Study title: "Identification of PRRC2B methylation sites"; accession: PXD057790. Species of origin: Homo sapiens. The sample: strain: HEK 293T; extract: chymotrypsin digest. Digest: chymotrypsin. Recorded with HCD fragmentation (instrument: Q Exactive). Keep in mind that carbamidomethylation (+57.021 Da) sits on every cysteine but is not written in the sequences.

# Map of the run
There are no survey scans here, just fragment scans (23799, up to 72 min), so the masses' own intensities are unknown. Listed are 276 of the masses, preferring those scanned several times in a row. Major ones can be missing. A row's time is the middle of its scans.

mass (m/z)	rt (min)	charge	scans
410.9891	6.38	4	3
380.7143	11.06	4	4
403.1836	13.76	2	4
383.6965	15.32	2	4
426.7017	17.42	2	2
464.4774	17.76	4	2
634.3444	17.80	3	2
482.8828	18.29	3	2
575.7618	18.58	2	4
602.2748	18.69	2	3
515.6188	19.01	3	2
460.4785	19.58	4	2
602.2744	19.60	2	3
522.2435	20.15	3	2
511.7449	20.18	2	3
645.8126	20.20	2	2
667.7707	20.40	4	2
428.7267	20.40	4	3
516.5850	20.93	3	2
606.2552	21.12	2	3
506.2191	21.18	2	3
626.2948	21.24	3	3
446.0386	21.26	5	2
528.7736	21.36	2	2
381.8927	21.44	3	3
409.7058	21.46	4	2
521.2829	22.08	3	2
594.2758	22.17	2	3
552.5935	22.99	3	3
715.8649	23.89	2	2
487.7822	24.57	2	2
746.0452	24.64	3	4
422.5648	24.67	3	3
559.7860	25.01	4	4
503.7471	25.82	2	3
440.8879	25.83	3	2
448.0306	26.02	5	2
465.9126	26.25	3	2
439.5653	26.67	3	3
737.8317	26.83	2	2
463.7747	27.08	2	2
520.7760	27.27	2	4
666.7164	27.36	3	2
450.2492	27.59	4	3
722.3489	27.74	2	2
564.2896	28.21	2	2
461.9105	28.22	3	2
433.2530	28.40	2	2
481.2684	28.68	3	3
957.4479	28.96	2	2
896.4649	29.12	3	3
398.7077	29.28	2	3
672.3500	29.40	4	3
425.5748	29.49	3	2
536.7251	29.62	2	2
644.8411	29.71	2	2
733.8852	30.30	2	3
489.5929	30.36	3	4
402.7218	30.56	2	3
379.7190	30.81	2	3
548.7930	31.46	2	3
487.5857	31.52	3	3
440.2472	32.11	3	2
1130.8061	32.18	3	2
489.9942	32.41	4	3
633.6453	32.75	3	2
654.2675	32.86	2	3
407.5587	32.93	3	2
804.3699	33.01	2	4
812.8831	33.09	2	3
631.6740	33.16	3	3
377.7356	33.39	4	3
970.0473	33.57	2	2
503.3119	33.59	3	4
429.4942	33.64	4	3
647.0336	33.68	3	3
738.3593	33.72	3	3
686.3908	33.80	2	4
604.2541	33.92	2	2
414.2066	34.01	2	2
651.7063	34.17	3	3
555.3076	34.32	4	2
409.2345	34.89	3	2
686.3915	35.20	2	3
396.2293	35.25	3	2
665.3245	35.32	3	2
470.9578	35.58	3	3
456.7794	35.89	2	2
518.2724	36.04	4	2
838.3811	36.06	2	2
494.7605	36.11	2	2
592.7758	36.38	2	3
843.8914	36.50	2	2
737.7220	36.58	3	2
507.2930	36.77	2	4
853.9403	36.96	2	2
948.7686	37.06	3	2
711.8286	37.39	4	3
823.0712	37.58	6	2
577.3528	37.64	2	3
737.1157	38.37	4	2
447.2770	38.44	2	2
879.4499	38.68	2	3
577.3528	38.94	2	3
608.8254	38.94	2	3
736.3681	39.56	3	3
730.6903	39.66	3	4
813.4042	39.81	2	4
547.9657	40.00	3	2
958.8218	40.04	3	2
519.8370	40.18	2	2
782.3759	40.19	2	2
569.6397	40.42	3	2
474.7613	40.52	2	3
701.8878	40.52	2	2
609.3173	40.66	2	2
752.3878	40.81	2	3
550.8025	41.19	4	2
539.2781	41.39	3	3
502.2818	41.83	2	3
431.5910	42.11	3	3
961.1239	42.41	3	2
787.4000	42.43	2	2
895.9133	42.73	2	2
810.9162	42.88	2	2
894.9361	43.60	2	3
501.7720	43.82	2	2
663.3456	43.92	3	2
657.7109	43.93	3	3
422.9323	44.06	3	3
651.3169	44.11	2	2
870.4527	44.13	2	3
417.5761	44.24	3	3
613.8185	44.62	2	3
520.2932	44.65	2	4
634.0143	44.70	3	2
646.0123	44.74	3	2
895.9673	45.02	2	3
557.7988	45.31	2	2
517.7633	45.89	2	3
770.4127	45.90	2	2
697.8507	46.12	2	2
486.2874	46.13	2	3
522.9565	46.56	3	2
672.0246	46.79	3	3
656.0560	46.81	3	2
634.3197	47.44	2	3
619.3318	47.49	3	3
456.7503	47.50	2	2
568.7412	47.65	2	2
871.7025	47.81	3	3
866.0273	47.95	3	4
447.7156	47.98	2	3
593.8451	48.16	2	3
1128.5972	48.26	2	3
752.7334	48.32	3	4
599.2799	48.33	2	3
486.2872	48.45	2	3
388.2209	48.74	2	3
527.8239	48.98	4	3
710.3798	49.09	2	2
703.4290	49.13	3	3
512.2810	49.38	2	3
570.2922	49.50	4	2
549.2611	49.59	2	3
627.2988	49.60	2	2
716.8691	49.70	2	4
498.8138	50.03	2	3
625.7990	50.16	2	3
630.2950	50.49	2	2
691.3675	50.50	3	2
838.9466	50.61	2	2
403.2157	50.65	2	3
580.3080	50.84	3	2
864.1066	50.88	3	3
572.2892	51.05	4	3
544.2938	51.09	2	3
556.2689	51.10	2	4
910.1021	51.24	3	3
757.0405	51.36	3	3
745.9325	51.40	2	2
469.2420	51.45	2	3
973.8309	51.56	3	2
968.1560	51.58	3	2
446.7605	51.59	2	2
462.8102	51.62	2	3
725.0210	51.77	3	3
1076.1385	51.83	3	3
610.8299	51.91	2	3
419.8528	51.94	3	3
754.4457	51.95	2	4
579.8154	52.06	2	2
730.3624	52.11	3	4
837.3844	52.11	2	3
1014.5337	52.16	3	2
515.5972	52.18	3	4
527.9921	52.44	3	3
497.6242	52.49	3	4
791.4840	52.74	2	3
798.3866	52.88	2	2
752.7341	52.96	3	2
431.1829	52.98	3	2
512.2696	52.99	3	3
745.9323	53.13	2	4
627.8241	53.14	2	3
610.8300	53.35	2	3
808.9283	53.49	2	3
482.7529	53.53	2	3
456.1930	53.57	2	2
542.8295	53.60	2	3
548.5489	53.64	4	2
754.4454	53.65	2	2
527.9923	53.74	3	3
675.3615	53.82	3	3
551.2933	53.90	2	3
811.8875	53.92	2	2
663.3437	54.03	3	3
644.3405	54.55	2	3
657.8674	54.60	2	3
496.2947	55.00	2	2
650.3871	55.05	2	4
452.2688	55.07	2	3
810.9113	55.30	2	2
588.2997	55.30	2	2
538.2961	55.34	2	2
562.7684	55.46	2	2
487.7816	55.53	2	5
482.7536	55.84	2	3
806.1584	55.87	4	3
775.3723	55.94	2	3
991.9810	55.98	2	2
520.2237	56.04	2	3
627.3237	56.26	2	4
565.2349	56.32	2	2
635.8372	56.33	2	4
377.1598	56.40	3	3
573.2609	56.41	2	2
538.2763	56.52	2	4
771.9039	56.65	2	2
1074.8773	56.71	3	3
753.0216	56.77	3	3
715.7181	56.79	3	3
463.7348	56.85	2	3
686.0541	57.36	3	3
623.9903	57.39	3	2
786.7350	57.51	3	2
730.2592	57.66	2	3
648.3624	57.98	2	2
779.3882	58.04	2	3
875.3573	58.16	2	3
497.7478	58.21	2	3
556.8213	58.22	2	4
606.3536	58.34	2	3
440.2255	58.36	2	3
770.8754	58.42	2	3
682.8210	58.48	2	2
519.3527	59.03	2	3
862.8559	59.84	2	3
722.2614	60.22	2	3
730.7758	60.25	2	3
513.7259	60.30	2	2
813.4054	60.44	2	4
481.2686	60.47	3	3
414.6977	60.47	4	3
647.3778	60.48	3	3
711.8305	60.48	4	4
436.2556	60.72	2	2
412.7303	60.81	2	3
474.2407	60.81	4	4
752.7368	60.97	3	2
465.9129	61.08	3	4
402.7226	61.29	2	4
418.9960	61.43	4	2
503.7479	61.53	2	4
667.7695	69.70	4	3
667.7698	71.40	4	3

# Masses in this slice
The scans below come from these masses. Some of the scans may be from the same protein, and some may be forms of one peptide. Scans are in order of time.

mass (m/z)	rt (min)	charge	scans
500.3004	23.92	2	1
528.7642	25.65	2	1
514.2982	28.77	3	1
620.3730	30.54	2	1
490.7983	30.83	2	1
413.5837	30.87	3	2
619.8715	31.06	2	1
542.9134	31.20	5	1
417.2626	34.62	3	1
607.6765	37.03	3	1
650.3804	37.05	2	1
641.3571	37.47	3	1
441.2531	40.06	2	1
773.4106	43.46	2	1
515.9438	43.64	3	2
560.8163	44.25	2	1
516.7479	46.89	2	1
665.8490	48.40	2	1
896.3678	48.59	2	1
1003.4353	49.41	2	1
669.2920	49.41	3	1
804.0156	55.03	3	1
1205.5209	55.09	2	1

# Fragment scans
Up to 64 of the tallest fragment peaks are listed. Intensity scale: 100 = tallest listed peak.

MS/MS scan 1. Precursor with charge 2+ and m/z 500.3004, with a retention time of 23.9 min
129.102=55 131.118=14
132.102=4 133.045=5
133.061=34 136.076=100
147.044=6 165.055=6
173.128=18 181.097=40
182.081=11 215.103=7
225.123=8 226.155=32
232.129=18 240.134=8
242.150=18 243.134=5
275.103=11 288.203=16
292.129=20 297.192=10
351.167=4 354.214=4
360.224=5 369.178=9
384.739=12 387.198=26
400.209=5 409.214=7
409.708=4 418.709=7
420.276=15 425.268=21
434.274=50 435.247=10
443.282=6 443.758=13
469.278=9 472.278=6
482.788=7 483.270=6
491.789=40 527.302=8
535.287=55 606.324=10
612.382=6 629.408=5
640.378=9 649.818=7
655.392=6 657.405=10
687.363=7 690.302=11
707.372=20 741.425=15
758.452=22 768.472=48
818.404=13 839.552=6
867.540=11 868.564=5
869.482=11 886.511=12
Ions assigned: 133.061 is y1 +N, 232.129 is y2 +V, 360.224 is y3 +K, 629.408 is y5 +RI, 758.452 is y6 +E, 886.511 is y7 +Q, 443.758 is y7(2+), 242.150 is b2 +LQ, 640.378 is b5 +ERI, 768.472 is b6 +K, 384.739 is b6(2+), 867.540 is b7 +V, 434.274 is b7(2+), 215.103 is y2-17, 612.382 is y5-17, 741.425 is y6-17, 869.482 is y7-17, 435.247 is y7-17(2+), 225.123 is b2-17, 425.268 is b7-18(2+), 491.789 is precursor-17(2+)
First choice: LQERIKVN (99%)

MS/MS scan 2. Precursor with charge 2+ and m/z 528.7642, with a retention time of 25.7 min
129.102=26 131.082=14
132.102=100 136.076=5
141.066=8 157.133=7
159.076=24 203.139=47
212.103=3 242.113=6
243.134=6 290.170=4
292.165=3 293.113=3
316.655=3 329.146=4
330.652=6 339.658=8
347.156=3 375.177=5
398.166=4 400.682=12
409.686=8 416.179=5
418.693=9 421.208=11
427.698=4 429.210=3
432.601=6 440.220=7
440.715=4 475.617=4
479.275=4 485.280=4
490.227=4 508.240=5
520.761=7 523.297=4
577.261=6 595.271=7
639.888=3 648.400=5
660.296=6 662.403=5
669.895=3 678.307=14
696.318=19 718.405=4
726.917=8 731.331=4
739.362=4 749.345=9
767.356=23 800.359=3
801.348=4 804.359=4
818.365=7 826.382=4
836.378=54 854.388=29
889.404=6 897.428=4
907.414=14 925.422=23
Ions assigned: 132.102 is y1 +L, 203.139 is y2 +A, 290.170 is y3 +S, 292.165 is b2 +KY, 421.208 is b3 +E, 508.240 is b4 +S, 595.271 is b5 +S, 696.318 is b6 +T, 767.356 is b7 +A, 854.388 is b8 +S, 427.698 is b8(2+), 925.422 is b9 +A, 490.227 is b4-18, 577.261 is b5-18, 678.307 is b6-18, 339.658 is b6-18(2+), 749.345 is b7-18, 375.177 is b7-18(2+), 836.378 is b8-18, 418.693 is b8-18(2+), 907.414 is b9-18, 739.362 is a7, 897.428 is a9, 131.082 is internal AS-28, 141.066 is internal AS-18, 159.076 is internal AS, 293.113 is internal YE, 347.156 is internal SSTA, 136.076 is imm Y
First choice: KYESSTASAL (99%)

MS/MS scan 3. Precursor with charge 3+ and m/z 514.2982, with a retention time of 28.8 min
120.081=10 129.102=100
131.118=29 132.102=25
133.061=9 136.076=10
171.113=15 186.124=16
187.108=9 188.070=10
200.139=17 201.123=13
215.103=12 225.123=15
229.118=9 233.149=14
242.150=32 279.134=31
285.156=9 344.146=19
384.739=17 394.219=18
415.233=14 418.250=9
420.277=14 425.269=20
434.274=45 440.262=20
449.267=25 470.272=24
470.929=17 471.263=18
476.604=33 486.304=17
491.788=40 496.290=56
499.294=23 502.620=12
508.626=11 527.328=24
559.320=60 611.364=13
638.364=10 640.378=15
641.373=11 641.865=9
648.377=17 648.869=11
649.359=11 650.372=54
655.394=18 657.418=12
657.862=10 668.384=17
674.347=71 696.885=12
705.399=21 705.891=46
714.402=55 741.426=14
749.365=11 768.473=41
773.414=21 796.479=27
Against scan 1, this peptide measures about 541.29 Da heavier. Recurring here: that scan's b2, b5, b6, b6(2+) and b7(2+). Shifted by that mass, divided by the ion's charge: that scan's y1 to 674.347 (y7 here), y2 to 773.414 (y8 here), y7(2+) to 714.402 (y13(2+) here).
Ions assigned: 132.102 is y1 +L, 559.320 is y6, 674.347 is y7 +N[+0.9840], 773.414 is y8 +V, 650.372 is y12(2+), 714.402 is y13(2+) +Q, 476.604 is y13(3+), 242.150 is b2 +LQ, 640.378 is b5 +ERI, 768.473 is b6 +K, 384.739 is b6(2+), 434.274 is b7(2+) +V, 491.788 is b8(2+) +N[+0.9840], 648.377 is b12(2+), 705.399 is b13(2+) +N, 229.118 is y2-17, 285.156 is y3-18, 641.373 is y12-18(2+), 641.865 is y12-17(2+), 705.891 is y13-17(2+), 225.123 is b2-17, 425.269 is b7-18(2+), 696.885 is b13-17(2+), 508.626 is precursor-17(3+), 186.124 is internal GK, 187.108 is internal VN[+0.9840]-28, 200.139 is internal KA, 215.103 is internal VN[+0.9840], 527.328 is internal ERIK
First choice: LQERIKVN[+0.9840]GKAGNL (99%)

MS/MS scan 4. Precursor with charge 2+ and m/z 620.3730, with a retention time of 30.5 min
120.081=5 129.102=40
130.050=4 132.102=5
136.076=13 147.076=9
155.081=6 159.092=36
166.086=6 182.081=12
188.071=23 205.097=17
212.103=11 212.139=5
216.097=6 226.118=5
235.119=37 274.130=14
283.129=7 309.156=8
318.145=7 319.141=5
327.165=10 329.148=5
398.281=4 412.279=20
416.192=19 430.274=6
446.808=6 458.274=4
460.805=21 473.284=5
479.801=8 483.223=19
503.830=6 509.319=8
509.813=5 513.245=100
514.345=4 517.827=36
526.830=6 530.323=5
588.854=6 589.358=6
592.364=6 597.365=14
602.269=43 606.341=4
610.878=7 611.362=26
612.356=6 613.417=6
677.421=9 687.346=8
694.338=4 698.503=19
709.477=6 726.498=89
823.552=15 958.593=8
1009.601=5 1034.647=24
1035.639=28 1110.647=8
Ions assigned: 205.097 is y1 +W, 319.141 is y2 +N, 416.192 is y3 +P, 513.245 is y4 +P, 1009.601 is y8, 1110.647 is y9 +T, 514.345 is b4, 613.417 is b5 +V, 726.498 is b6 +L, 823.552 is b7 +P, 412.279 is b7(2+), 460.805 is b8(2+) +P, 1034.647 is b9 +N, 517.827 is b9(2+), 212.139 is b2-18, 709.477 is b6-17, 509.319 is b9-17(2+), 698.503 is a6, 611.362 is precursor-17(2+), 212.103 is internal PN, 309.156 is internal PPN, 159.092 is imm W
First choice: KTKRVLPPNW as its M+1 isotope (99%)

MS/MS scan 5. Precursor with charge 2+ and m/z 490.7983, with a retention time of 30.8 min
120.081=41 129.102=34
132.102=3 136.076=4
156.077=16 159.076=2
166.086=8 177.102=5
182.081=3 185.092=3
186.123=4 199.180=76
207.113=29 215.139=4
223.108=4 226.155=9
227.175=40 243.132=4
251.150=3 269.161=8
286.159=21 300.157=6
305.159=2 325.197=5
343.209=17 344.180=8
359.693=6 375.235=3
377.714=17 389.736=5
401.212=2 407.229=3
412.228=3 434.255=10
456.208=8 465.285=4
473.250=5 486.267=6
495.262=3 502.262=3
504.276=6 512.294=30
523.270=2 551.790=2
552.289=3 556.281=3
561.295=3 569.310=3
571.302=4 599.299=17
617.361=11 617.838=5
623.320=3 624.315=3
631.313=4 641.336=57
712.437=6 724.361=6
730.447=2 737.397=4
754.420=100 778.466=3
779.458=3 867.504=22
Ions assigned: 156.077 is y1 +H, 269.161 is y2 +I, 512.294 is y4 +SR, 641.336 is y5 +E, 754.420 is y6 +I, 377.714 is y6(2+), 867.504 is y7 +L, 434.255 is y7(2+), 227.175 is b2 +IL, 712.437 is b6, 251.150 is y2-18, 495.262 is y4-17, 623.320 is y5-18, 624.315 is y5-17, 737.397 is y6-17, 199.180 is a2, 215.139 is internal IE-28, 243.132 is internal IE, 486.267 is internal IESR
First choice: ILIESRIH (99%)

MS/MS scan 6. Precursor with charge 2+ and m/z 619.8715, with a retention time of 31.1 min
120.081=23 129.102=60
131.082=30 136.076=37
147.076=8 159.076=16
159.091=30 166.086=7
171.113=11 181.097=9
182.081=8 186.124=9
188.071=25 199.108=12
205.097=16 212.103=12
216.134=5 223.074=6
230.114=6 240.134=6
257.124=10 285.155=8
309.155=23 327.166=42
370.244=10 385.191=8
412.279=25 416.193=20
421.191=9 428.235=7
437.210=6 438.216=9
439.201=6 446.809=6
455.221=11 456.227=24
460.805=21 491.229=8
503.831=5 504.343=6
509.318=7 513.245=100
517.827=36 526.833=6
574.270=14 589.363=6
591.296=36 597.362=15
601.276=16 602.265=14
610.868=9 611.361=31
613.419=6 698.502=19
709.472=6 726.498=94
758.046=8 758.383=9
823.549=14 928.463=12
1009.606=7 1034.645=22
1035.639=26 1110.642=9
Ions assigned: 205.097 is y1 +W, 416.193 is y3 +PN, 513.245 is y4 +P, 1110.642 is y9, 613.419 is b5, 726.498 is b6 +L, 823.549 is b7 +P, 412.279 is b7(2+), 460.805 is b8(2+) +P, 1034.645 is b9 +N, 517.827 is b9(2+), 709.472 is b6-17, 509.318 is b9-17(2+), 698.502 is a6, 610.868 is precursor-18(2+), 611.361 is precursor-17(2+), 212.103 is internal PN, 309.155 is internal PPN, 159.091 is imm W
First choice: KTKRVLPPNW (99%)

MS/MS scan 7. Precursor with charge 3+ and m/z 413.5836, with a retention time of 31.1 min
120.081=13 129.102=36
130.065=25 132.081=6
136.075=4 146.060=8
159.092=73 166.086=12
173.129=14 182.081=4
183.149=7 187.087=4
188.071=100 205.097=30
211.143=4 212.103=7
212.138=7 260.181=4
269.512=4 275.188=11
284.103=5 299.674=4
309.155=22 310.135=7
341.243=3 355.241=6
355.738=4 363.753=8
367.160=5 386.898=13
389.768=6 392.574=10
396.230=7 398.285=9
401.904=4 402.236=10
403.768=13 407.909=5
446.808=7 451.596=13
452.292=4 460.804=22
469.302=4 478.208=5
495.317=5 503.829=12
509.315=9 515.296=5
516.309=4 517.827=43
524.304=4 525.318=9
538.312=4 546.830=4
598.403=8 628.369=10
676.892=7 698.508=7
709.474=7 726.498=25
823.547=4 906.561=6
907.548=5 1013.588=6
Same neutral mass as scan 6, in a different charge state and at about the same time. The peaks in common include that scan's b6, b7, b8(2+), b9(2+) and y1.
Ions assigned: 205.097 is y1 +W, 726.498 is b6, 363.753 is b6(2+), 823.547 is b7 +P, 460.804 is b8(2+) +P, 517.827 is b9(2+) +N, 187.087 is y1-18, 212.138 is b2-18, 709.474 is b6-17, 355.241 is b6-17(2+), 403.768 is b7-17(2+), 452.292 is b8-17(2+), 509.315 is b9-17(2+), 698.508 is a6, 407.909 is precursor-17(3+), 309.155 is internal PPN, 159.092 is imm W
First choice: KTKRVLPPNW (90%)

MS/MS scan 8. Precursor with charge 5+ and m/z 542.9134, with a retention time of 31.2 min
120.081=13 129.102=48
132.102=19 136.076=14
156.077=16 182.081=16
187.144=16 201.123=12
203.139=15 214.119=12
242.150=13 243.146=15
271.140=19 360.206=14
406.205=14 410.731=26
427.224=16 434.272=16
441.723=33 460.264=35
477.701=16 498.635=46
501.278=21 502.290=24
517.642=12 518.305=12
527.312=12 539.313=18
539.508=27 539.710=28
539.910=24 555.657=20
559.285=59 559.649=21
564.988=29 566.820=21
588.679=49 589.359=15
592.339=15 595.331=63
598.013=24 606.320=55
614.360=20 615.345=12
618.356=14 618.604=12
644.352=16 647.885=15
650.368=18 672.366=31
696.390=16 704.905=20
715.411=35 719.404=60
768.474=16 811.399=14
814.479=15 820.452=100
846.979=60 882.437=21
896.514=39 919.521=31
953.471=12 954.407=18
Against scan 1, the neutral mass is about 1710.94 Da heavier. Shared peaks include that scan's b2, b6 and b7(2+).
Ions assigned: 606.320 is y5, 719.404 is y6 +I, 360.206 is y6(2+), 820.452 is y7 +T, 410.731 is y7(2+), 919.521 is y8 +V, 460.264 is y8(2+), 566.820 is y11(2+) +GGV, 595.331 is y12(2+) +G, 242.150 is b2 +LQ, 768.474 is b6, 434.272 is b7(2+) +V, 647.885 is b12(2+), 704.905 is b13(2+) +N, 846.979 is b17(2+), 564.988 is b17(3+), 896.514 is b18(2+) +V, 598.013 is b18(3+), 696.390 is b13-17(2+), 539.313 is precursor-18(5+), 539.508 is precursor-17(5+), 201.123 is internal VT, 214.119 is internal VN, 271.140 is internal VNG, 501.278 is internal ERSK, 539.710 is precursor-17(5+) M+1, 539.910 is precursor-17(5+) M+2
First choice: LQERIKVNGKAGNLGGGVVTIERSKS (90%)

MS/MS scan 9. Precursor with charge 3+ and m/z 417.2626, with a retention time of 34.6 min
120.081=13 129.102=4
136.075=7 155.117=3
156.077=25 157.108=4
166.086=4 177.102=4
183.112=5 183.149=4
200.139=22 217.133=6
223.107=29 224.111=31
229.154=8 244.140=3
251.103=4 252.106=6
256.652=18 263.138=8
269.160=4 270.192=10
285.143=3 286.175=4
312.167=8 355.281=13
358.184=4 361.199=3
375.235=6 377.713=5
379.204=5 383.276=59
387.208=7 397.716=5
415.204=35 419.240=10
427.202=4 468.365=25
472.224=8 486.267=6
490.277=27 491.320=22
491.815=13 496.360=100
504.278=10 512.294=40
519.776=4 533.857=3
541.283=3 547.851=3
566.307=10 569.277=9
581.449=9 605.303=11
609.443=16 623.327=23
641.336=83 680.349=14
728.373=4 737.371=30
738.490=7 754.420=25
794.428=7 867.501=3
Against scan 5, this peptide measures about 269.18 Da heavier. Recurring here: that scan's y1, y2, y4, y5, y6, y6(2+) and y7. Shifted by that mass: scan 5's b2 to 496.360 (b4 here).
Ions assigned: 156.077 is y1 +H, 269.160 is y2 +I, 512.294 is y4 +SR, 256.652 is y4(2+), 641.336 is y5 +E, 754.420 is y6 +I, 377.713 is y6(2+), 867.501 is y7 +L, 270.192 is b2 +RL, 383.276 is b3 +I, 496.360 is b4 +L, 609.443 is b5 +I, 738.490 is b6 +E, 547.851 is b9(2+) +SRI, 623.327 is y5-18, 312.167 is y5-18(2+), 355.281 is a3, 468.365 is a4, 581.449 is a5, 244.140 is internal SR, 486.267 is internal IESR
First choice: RLILIESRIH (99%)

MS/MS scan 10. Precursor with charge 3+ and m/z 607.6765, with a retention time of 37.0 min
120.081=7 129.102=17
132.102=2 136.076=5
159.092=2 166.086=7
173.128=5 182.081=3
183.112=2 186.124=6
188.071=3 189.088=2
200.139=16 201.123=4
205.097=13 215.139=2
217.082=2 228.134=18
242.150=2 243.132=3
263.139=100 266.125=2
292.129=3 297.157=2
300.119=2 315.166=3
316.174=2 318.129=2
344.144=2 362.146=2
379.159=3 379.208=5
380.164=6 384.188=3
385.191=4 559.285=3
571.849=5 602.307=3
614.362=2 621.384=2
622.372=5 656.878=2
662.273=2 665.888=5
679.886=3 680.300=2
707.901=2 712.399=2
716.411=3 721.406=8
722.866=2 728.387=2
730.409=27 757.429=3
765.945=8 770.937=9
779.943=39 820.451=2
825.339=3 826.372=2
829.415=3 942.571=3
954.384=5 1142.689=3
Ions assigned: 166.086 is y1 +F, 263.139 is y2 +P, 243.132 is b2 +IE, 614.362 is b5 +RSK, 942.571 is b8 +SKI, 1142.689 is b10 +TV, 571.849 is b10(2+), 622.372 is b11(2+) +T, 665.888 is b12(2+) +S, 730.409 is b13(2+) +E, 779.943 is b14(2+) +V, 656.878 is b12-18(2+), 721.406 is b13-18(2+), 770.937 is b14-18(2+), 215.139 is a2, 173.128 is internal TV-28, 183.112 is internal TV-18, 189.088 is internal TS, 201.123 is internal TV, 217.082 is internal SE, 300.119 is internal TSE-18, 318.129 is internal TSE, 120.081 is imm F
First choice: IERSKSKITVTSEVPF (99%)

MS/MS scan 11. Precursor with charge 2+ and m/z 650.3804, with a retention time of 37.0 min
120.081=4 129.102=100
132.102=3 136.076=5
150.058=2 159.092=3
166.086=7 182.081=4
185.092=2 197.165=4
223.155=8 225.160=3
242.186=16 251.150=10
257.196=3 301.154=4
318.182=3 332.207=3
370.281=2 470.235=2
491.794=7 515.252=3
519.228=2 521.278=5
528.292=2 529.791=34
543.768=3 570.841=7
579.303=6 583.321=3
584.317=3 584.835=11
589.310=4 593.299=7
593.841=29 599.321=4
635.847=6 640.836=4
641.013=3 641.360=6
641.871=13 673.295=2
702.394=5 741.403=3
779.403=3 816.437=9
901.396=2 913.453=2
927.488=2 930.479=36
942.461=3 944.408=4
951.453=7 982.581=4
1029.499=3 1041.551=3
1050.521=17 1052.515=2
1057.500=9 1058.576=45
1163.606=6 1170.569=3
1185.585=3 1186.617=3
Ions assigned: 132.102 is y1 +L, 318.182 is y2 +W, 589.310 is y4 +RD, 702.394 is y5 +L, 816.437 is y6 +N, 930.479 is y7 +N, 1058.576 is y8 +K, 529.791 is y8(2+), 593.841 is y9(2+) +K, 242.186 is b2 +LK, 370.281 is b3 +K, 982.581 is b8, 491.794 is b8(2+), 584.835 is b9(2+) +W, 913.453 is y7-17, 1041.551 is y8-17, 521.278 is y8-17(2+), 225.160 is b2-17, 641.871 is precursor-17(2+), 257.196 is internal KK, 159.092 is imm W
First choice: LKKNNLRDWL (99%)

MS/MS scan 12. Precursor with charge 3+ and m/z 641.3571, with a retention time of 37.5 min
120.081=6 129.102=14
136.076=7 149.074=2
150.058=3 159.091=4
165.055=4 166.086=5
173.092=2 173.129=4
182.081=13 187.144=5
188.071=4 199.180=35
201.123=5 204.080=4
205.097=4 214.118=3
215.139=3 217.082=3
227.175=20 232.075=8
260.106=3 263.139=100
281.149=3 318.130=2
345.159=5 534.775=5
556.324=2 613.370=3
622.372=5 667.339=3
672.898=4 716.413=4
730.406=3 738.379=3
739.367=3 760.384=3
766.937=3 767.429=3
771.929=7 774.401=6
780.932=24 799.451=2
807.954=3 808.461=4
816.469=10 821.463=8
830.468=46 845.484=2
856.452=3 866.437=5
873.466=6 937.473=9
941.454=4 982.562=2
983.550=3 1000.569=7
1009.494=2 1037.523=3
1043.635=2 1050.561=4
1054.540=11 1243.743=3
Compared with scan 10, the neutral mass is about 101.04 Da heavier. The peaks in common include scan 10's y1 and y2. Moved by the same mass, divided by the ion's charge: scan 10's b10 to 1243.743 (b11 here), b10(2+) to 622.372 (b11(2+) here), b11(2+) to 672.898 (b12(2+) here), b12(2+) to 716.413 (b13(2+) here), b13(2+) to 780.932 (b14(2+) here).
Ions assigned: 166.086 is y1 +F, 263.139 is y2 +P, 215.139 is b2 +TI, 1243.743 is b11, 622.372 is b11(2+), 672.898 is b12(2+) +T, 716.413 is b13(2+) +S, 780.932 is b14(2+) +E, 830.468 is b15(2+) +V, 760.384 is y7-18, 613.370 is b11-18(2+), 771.929 is b14-18(2+), 821.463 is b15-18(2+), 187.144 is a2, 173.129 is internal TV-28, 201.123 is internal TV, 217.082 is internal SE, 318.130 is internal TSE, 120.081 is imm F
First choice: TIERSKSKITVTSEVPF (99%)

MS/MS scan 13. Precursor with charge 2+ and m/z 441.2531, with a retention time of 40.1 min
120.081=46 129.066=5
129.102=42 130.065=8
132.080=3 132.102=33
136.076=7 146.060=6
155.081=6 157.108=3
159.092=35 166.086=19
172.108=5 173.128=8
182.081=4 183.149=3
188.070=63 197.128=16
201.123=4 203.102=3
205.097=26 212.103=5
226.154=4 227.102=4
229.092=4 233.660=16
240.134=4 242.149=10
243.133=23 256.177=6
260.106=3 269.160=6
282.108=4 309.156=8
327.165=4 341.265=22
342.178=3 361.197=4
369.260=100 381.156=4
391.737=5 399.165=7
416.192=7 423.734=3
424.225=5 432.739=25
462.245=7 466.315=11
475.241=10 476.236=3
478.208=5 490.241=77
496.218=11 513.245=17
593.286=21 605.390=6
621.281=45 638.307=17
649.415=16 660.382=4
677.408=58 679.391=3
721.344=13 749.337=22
Compared with scan 6, this peptide measures about 357.24 Da lighter. Shared peaks include that scan's y1, y3 and y4. Shifted by that mass, divided by the ion's charge: that scan's b5 to 256.177 (b2 here), b6 to 369.260 (b3 here), b7 to 466.315 (b4 here), b7(2+) to 233.660 (b4(2+) here), b9 to 677.408 (b6 here).
Ions assigned: 205.097 is y1 +W, 416.192 is y3 +PN, 513.245 is y4 +P, 256.177 is b2 +RV, 369.260 is b3 +L, 466.315 is b4 +P, 233.660 is b4(2+), 677.408 is b6 +PN, 399.165 is y3-17, 496.218 is y4-17, 660.382 is b6-17, 341.265 is a3, 649.415 is a6, 432.739 is precursor-17(2+), 309.156 is internal PPN, 159.092 is imm W
First choice: RVLPPNW (95%)

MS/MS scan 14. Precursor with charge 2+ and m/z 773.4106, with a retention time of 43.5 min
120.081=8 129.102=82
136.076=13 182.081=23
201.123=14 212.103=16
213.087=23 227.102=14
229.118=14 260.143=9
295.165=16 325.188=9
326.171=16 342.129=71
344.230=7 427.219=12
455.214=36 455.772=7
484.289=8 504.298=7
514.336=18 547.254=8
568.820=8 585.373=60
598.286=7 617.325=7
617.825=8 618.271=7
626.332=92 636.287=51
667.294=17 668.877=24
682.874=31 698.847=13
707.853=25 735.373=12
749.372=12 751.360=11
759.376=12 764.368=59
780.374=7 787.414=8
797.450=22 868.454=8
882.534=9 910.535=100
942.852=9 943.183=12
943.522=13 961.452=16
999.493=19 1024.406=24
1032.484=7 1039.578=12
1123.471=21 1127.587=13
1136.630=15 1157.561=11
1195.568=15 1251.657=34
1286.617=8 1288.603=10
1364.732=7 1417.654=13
Ions assigned: 182.081 is y1 +Y, 295.165 is y2 +L, 636.287 is y5 +PED, 749.372 is y6 +L, 961.452 is y8 +PD, 1032.484 is y9 +A, 344.230 is b3 +KSK, 514.336 is b5 +GL, 585.373 is b6 +A, 797.450 is b8 +PD, 910.535 is b9 +L, 455.772 is b9(2+), 504.298 is b10(2+) +P, 1136.630 is b11 +E, 568.820 is b11(2+), 1251.657 is b12 +D, 626.332 is b12(2+), 1364.732 is b13 +L, 682.874 is b13(2+), 618.271 is y5-18, 617.325 is b12-18(2+), 617.825 is b12-17(2+), 882.534 is a9, 201.123 is internal DL-28, 213.087 is internal PD, 227.102 is internal PE, 229.118 is internal DL, 326.171 is internal PDL, 342.129 is internal PED, 455.214 is internal DLPE, 667.294 is internal PDLPED, 136.076 is imm Y
First choice: KSKGLAPDLPEDLY (99%)

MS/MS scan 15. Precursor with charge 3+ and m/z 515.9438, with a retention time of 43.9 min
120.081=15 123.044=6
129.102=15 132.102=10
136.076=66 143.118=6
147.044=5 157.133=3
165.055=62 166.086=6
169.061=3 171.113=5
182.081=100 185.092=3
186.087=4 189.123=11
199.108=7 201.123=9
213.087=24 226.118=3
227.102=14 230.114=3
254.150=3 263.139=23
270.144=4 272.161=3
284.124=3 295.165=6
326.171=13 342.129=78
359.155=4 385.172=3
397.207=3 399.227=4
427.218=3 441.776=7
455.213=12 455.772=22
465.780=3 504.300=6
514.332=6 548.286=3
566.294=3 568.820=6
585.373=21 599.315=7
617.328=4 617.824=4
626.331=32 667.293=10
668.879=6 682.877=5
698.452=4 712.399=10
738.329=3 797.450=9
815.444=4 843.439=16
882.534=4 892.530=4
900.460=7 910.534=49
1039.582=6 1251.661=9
The same neutral mass as scan 14, at another charge and at about the same time. Recurring here: scan 14's b9(2+), b10(2+), b11(2+), b12, b12(2+), b13(2+), y1 and y2.
Ions assigned: 182.081 is y1 +Y, 295.165 is y2 +L, 514.332 is b5, 585.373 is b6 +A, 797.450 is b8 +PD, 399.227 is b8(2+), 910.534 is b9 +L, 455.772 is b9(2+), 504.300 is b10(2+) +P, 568.820 is b11(2+) +E, 1251.661 is b12 +D, 626.331 is b12(2+), 682.877 is b13(2+) +L, 199.108 is b2-17, 892.530 is b9-18, 617.328 is b12-18(2+), 617.824 is b12-17(2+), 143.118 is internal GL-28, 171.113 is internal GL, 185.092 is internal PD-28, 213.087 is internal PD, 227.102 is internal PE, 284.124 is internal APD, 326.171 is internal PDL, 342.129 is internal PED, 397.207 is internal LAPD, 455.213 is internal DLPE, 667.293 is internal PDLPED, 136.076 is imm Y
First choice: KSKGLAPDLPEDLY (99%)

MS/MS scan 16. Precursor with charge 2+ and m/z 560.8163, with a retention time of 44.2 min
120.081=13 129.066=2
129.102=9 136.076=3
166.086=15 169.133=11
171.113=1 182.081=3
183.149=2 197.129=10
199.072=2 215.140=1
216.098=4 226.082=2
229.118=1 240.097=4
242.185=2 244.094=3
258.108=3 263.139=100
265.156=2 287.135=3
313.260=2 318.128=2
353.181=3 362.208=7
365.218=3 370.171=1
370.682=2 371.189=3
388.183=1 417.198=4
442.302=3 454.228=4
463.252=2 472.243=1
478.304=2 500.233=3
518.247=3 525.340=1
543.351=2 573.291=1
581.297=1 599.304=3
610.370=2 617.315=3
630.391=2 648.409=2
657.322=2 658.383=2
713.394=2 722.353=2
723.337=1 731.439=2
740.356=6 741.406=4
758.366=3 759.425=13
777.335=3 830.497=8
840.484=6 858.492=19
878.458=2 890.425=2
Against scan 10, the neutral mass is about 700.39 Da lighter. The peaks in common include that scan's y1 and y2. Moved by the same mass: that scan's b8 to 242.185 (b2 here), b10 to 442.302 (b4 here).
Ions assigned: 166.086 is y1 +F, 263.139 is y2 +P, 362.208 is y3 +V, 242.185 is b2 +KI, 442.302 is b4 +TV, 543.351 is b5 +T, 759.425 is b7 +SE, 858.492 is b8 +V, 525.340 is b5-18, 840.484 is b8-18, 830.497 is a8, 169.133 is internal VP-28, 197.129 is internal VP, 215.140 is internal IT, 229.118 is internal EV, 318.128 is internal TSE, 417.198 is internal VTSE, 120.081 is imm F
First choice: KITVTSEVPF (99%)

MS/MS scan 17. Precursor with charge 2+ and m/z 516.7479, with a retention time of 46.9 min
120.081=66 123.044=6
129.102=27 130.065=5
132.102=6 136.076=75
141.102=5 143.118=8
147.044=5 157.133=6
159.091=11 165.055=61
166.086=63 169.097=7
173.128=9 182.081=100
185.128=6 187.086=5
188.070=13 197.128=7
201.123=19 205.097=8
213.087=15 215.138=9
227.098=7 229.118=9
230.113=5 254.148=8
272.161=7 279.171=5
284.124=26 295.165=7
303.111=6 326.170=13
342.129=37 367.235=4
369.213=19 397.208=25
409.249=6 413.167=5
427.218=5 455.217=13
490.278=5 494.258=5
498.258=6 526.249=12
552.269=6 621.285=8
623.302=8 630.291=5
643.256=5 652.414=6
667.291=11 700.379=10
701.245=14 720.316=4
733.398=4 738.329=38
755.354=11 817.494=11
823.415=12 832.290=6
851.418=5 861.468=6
Relative to scan 14, the neutral mass is about 513.33 Da lighter. Shared peaks include that scan's y1 and y2. Moved by the same mass: scan 14's b8 to 284.124 (b3 here), b9 to 397.208 (b4 here), b11 to 623.302 (b6 here), b12 to 738.329 (b7 here), b13 to 851.418 (b8 here).
Ions assigned: 182.081 is y1 +Y, 295.165 is y2 +L, 169.097 is b2 +AP, 284.124 is b3 +D, 397.208 is b4 +L, 494.258 is b5 +P, 623.302 is b6 +E, 738.329 is b7 +D, 851.418 is b8 +L, 720.316 is b7-18, 141.102 is a2, 369.213 is a4, 823.415 is a8, 326.170 is internal PDL, 342.129 is internal PED, 455.217 is internal DLPE, 552.269 is internal PDLPE, 667.291 is internal PDLPED, 136.076 is imm Y
First choice: APDLPEDLY (99%)

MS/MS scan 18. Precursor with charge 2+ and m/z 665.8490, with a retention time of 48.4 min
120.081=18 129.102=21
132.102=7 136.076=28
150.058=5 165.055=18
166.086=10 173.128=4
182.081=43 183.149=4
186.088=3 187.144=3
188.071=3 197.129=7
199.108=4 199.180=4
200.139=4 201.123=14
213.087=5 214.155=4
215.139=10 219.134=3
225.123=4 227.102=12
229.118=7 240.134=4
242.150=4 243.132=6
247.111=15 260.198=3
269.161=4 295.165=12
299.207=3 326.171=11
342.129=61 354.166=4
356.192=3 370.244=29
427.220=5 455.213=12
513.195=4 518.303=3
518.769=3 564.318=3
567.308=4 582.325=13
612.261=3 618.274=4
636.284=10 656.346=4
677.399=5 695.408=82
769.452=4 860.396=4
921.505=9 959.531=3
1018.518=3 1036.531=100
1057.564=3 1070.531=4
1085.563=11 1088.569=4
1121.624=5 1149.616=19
Compared with scan 14, this peptide measures about 215.12 Da lighter. Shared peaks include scan 14's y1, y2 and y5. Moved by the same mass: scan 14's b5 to 299.207 (b3 here), b6 to 370.244 (b4 here), b8 to 582.325 (b6 here), b9 to 695.408 (b7 here), b11 to 921.505 (b9 here).
Ions assigned: 182.081 is y1 +Y, 295.165 is y2 +L, 636.284 is y5 +PED, 299.207 is b3 +KGL, 370.244 is b4 +A, 582.325 is b6 +PD, 695.408 is b7 +L, 921.505 is b9 +PE, 1036.531 is b10 +D, 518.769 is b10(2+), 1149.616 is b11 +L, 618.274 is y5-18, 564.318 is b6-18, 677.399 is b7-18, 1018.518 is b10-18, 1121.624 is a11, 199.108 is internal PE-28, 201.123 is internal DL-28, 213.087 is internal PD, 227.102 is internal PE, 229.118 is internal DL, 242.150 is internal GLA, 326.171 is internal PDL, 342.129 is internal PED, 455.213 is internal DLPE, 136.076 is imm Y
First choice: KGLAPDLPEDLY (99%)

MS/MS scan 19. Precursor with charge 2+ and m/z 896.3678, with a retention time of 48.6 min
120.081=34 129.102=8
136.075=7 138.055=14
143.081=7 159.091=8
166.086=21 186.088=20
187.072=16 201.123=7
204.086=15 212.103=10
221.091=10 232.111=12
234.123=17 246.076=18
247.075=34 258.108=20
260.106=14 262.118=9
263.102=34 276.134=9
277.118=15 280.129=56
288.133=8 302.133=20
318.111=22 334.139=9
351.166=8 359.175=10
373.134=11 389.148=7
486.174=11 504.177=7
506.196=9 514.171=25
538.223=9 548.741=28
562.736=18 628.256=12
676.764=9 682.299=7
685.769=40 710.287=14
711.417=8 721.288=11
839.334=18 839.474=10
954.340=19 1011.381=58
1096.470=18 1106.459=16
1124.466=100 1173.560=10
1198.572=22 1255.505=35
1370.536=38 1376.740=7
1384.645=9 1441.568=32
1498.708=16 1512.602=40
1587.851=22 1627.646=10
Ions assigned: 166.086 is y1 +F, 280.129 is y2 +N, 351.166 is y3 +A, 514.171 is b4, 710.287 is b6 +PV, 839.334 is b7 +E, 1011.381 is b9 +DG, 506.196 is b9(2+), 1124.466 is b10 +I, 562.736 is b10(2+), 1255.505 is b11 +M, 628.256 is b11(2+), 1370.536 is b12 +D, 685.769 is b12(2+), 1441.568 is b13 +A, 721.288 is b13(2+), 1512.602 is b14 +A, 262.118 is y2-18, 263.102 is y2-17, 334.139 is y3-17, 1106.459 is b10-18, 676.764 is b12-18(2+), 486.174 is a4, 682.299 is a6, 1096.470 is a10, 143.081 is internal AA, 186.088 is internal AN, 187.072 is internal DA, 247.075 is internal MD, 258.108 is internal DAA, 318.111 is internal MDA, 389.148 is internal MDAA, 120.081 is imm F
First choice: DCTHPVEDGIMDAANF (99%)

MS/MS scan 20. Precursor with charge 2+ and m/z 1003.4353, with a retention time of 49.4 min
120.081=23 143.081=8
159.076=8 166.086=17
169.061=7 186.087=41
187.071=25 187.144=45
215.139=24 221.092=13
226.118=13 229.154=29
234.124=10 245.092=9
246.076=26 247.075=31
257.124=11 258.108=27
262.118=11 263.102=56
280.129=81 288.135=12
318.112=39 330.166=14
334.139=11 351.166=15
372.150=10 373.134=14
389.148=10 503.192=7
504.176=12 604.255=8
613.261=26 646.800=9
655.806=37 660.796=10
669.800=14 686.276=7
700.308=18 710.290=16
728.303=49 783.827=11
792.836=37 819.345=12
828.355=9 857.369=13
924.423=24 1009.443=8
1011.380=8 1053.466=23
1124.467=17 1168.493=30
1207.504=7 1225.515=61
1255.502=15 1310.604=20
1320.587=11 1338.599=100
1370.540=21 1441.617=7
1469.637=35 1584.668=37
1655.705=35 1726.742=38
Against scan 19, the neutral mass is about 214.13 Da heavier. Shared peaks include scan 19's y1, y2 and y3. Shifted by that mass, divided by the ion's charge: scan 19's b4 to 728.303 (b6 here), b6 to 924.423 (b8 here), b7 to 1053.466 (b9 here), b9 to 1225.515 (b11 here), b9(2+) to 613.261 (b11(2+) here).
Ions assigned: 166.086 is y1 +F, 280.129 is y2 +N, 351.166 is y3 +A, 215.139 is b2 +TL, 330.166 is b3 +D, 728.303 is b6 +CTH, 924.423 is b8 +PV, 1053.466 is b9 +E, 1168.493 is b10 +D, 1225.515 is b11 +G, 613.261 is b11(2+), 1338.599 is b12 +I, 669.800 is b12(2+), 1469.637 is b13 +M, 1584.668 is b14 +D, 792.836 is b14(2+), 1655.705 is b15 +A, 828.355 is b15(2+), 1726.742 is b16 +A, 262.118 is y2-18, 263.102 is y2-17, 334.139 is y3-17, 710.290 is b6-18, 1207.504 is b11-18, 604.255 is b11-18(2+), 1320.587 is b12-18, 660.796 is b12-18(2+), 783.827 is b14-18(2+), 819.345 is b15-18(2+), 187.144 is a2, 700.308 is a6, 1310.604 is a12, 143.081 is internal AA, 159.076 is internal DA-28, 186.087 is internal AN, 187.071 is internal DA, 247.075 is internal MD, 257.124 is internal AAN, 258.108 is internal DAA, 318.112 is internal MDA, 372.150 is internal DAAN, 389.148 is internal LDC, 120.081 is imm F
First choice: TLDCTHPVEDGIMDAANF (99%)

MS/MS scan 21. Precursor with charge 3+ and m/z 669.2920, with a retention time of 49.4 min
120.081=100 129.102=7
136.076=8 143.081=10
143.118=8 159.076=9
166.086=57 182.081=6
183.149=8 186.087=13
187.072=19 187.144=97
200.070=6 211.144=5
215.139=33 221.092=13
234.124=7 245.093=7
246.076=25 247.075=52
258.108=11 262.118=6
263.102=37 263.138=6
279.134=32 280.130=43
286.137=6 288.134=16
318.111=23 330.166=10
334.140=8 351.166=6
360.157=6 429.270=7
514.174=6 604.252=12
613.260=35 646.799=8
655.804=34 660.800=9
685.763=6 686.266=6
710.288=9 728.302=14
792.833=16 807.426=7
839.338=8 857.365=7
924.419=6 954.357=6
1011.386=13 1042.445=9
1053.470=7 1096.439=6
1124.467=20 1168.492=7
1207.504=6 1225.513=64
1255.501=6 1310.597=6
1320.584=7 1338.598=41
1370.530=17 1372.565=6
The same neutral mass as scan 20, at another charge and at about the same time. Recurring here: scan 20's b10, b11, b11(2+), b12, b14(2+), y1, y2 and y3.
Ions assigned: 166.086 is y1 +F, 280.130 is y2 +N, 351.166 is y3 +A, 215.139 is b2 +TL, 330.166 is b3 +D, 728.302 is b6 +CTH, 924.419 is b8 +PV, 1053.470 is b9 +E, 1168.492 is b10 +D, 1225.513 is b11 +G, 613.260 is b11(2+), 1338.598 is b12 +I, 792.833 is b14(2+) +MD, 262.118 is y2-18, 263.102 is y2-17, 334.140 is y3-17, 710.288 is b6-18, 1207.504 is b11-18, 604.252 is b11-18(2+), 1320.584 is b12-18, 660.800 is b12-18(2+), 187.144 is a2, 1310.597 is a12, 143.081 is internal AA, 159.076 is internal DA-28, 186.087 is internal AN, 187.072 is internal DA, 247.075 is internal MD, 258.108 is internal DAA, 286.137 is internal DGI, 318.111 is internal MDA, 360.157 is internal IMD, 514.174 is internal DCTH, 120.081 is imm F
First choice: TLDCTHPVEDGIMDAANF (99%)

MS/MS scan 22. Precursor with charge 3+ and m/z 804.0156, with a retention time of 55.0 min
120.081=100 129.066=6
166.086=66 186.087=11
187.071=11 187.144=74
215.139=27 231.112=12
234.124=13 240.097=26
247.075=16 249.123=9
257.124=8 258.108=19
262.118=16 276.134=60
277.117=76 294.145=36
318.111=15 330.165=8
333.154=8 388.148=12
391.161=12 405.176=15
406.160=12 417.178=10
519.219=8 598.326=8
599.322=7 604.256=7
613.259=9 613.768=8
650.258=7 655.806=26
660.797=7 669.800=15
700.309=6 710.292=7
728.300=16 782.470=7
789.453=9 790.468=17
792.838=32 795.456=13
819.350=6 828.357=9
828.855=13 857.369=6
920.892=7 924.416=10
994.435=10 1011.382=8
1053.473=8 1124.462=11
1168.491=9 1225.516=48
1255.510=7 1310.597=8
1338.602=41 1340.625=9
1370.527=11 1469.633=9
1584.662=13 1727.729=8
Compared with scan 20, the neutral mass is about 404.17 Da heavier. Recurring here: scan 20's b11(2+), b12, b12(2+), b13, b14, b14(2+), b15(2+) and y1.
Ions assigned: 166.086 is y1 +F, 294.145 is y2 +Q, 215.139 is b2 +TL, 330.165 is b3 +D, 728.300 is b6 +CTH, 924.416 is b8 +PV, 1053.473 is b9 +E, 1168.491 is b10 +D, 1225.516 is b11 +G, 613.259 is b11(2+), 1338.602 is b12 +I, 669.800 is b12(2+), 1469.633 is b13 +M, 1584.662 is b14 +D, 792.838 is b14(2+), 828.357 is b15(2+) +A, 920.892 is b17(2+) +AN, 994.435 is b18(2+) +F, 276.134 is y2-18, 277.117 is y2-17, 405.176 is y3-18, 406.160 is y3-17, 710.292 is b6-18, 604.256 is b11-18(2+), 660.797 is b12-18(2+), 819.350 is b15-18(2+), 187.144 is a2, 700.309 is a6, 1310.597 is a12, 186.087 is internal AN, 187.071 is internal DA, 234.124 is internal NF-28, 240.097 is internal EQ-18, 247.075 is internal MD, 257.124 is internal AAN, 258.108 is internal EQ, 262.118 is internal NF, 318.111 is internal MDA, 333.154 is internal ANF, 391.161 is internal NFE, 417.178 is internal DGIM, 519.219 is internal NFEQ, 120.081 is imm F, 828.855 is b15(2+) M+1
First choice: TLDCTHPVEDGIMDAANFEQF (99%)

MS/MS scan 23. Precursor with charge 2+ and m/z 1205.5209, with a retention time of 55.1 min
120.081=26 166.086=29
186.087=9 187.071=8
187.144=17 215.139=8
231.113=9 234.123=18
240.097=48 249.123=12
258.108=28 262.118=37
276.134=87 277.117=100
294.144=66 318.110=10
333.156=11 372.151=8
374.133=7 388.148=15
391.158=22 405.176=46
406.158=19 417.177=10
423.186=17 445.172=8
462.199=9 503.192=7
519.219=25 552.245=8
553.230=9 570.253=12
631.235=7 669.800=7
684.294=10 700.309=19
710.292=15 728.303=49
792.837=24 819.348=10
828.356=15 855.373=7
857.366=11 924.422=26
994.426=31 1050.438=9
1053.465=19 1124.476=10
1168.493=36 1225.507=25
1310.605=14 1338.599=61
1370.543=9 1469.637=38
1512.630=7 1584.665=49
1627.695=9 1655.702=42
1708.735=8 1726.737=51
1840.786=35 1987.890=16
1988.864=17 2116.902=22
Same neutral mass as scan 22, in a different charge state and at about the same time. Shared peaks include that scan's b12(2+), b13, b14, b14(2+), b15(2+), b18(2+), y1 and y2.
Ions assigned: 166.086 is y1 +F, 294.144 is y2 +Q, 423.186 is y3 +E, 570.253 is y4 +F, 684.294 is y5 +N, 215.139 is b2 +TL, 728.303 is b6, 924.422 is b8 +PV, 1053.465 is b9 +E, 1168.493 is b10 +D, 1225.507 is b11 +G, 1338.599 is b12 +I, 669.800 is b12(2+), 1469.637 is b13 +M, 1584.665 is b14 +D, 792.837 is b14(2+), 1655.702 is b15 +A, 828.356 is b15(2+), 1726.737 is b16 +A, 1840.786 is b17 +N, 994.426 is b18(2+) +F, 2116.902 is b19 +E, 276.134 is y2-18, 277.117 is y2-17, 405.176 is y3-18, 406.158 is y3-17, 552.245 is y4-18, 553.230 is y4-17, 710.292 is b6-18, 819.348 is b15-18(2+), 1708.735 is b16-18, 1050.438 is b19-17(2+), 187.144 is a2, 700.309 is a6, 1310.605 is a12, 186.087 is internal AN, 187.071 is internal DA, 234.123 is internal NF-28, 240.097 is internal EQ-18, 258.108 is internal EQ, 262.118 is internal NF, 318.110 is internal MDA, 333.156 is internal ANF, 372.151 is internal DAAN, 391.158 is internal NFE, 417.177 is internal DGIM, 462.199 is internal ANFE, 519.219 is internal NFEQ, 120.081 is imm F
First choice: TLDCTHPVEDGIMDAANFEQF (99%)

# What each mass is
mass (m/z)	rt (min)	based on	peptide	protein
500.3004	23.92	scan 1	LQERIKVN	RPL22
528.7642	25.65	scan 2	KYESSTASAL	RPS13
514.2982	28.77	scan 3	LQERIKVN[+0.9840]GKAGNL	RPL22
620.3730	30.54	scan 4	KTKRVLPPNW as its M+1 isotope	RPS13
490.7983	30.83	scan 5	ILIESRIH	RPS13
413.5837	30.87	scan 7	KTKRVLPPNW	RPS13
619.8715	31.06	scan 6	KTKRVLPPNW	RPS13
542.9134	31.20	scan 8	LQERIKVNGKAGNLGGGVVTIERSKS	RPL22
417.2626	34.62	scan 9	RLILIESRIH	RPS13
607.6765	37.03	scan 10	IERSKSKITVTSEVPF	RPL22
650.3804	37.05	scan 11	LKKNNLRDWL	RPL22 (or a close relative)
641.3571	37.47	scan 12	TIERSKSKITVTSEVPF	RPL22
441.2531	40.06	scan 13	RVLPPNW	RPS13
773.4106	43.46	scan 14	KSKGLAPDLPEDLY	RPS13
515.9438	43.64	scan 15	KSKGLAPDLPEDLY	RPS13
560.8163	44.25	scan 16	KITVTSEVPF	RPL22
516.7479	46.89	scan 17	APDLPEDLY	RPS13
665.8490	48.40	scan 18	KGLAPDLPEDLY	RPS13
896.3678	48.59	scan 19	DCTHPVEDGIMDAANF	RPL22
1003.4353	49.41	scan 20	TLDCTHPVEDGIMDAANF	RPL22
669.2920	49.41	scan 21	TLDCTHPVEDGIMDAANF	RPL22
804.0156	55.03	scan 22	TLDCTHPVEDGIMDAANFEQF	RPL22
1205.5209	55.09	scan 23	TLDCTHPVEDGIMDAANFEQF	RPL22

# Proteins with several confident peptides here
- Scans 1, 3, 8, 10, 11, 12, 16, 19, 20, 21, 22 and 23: 10 peptides of Large ribosomal subunit protein eL22 (RPL22, P35268). These scans cover residues 22-78 and 91-100 of its 128 residues. 1 of the peptides could also come from a close relative.
- Scans 2, 4, 5, 6, 7, 9, 13, 14, 15, 17 and 18: 8 peptides of Small ribosomal subunit protein uS15 (RPS13, P62277). These scans cover residues 76-89, 114-123 and 130-149 of its 151 residues.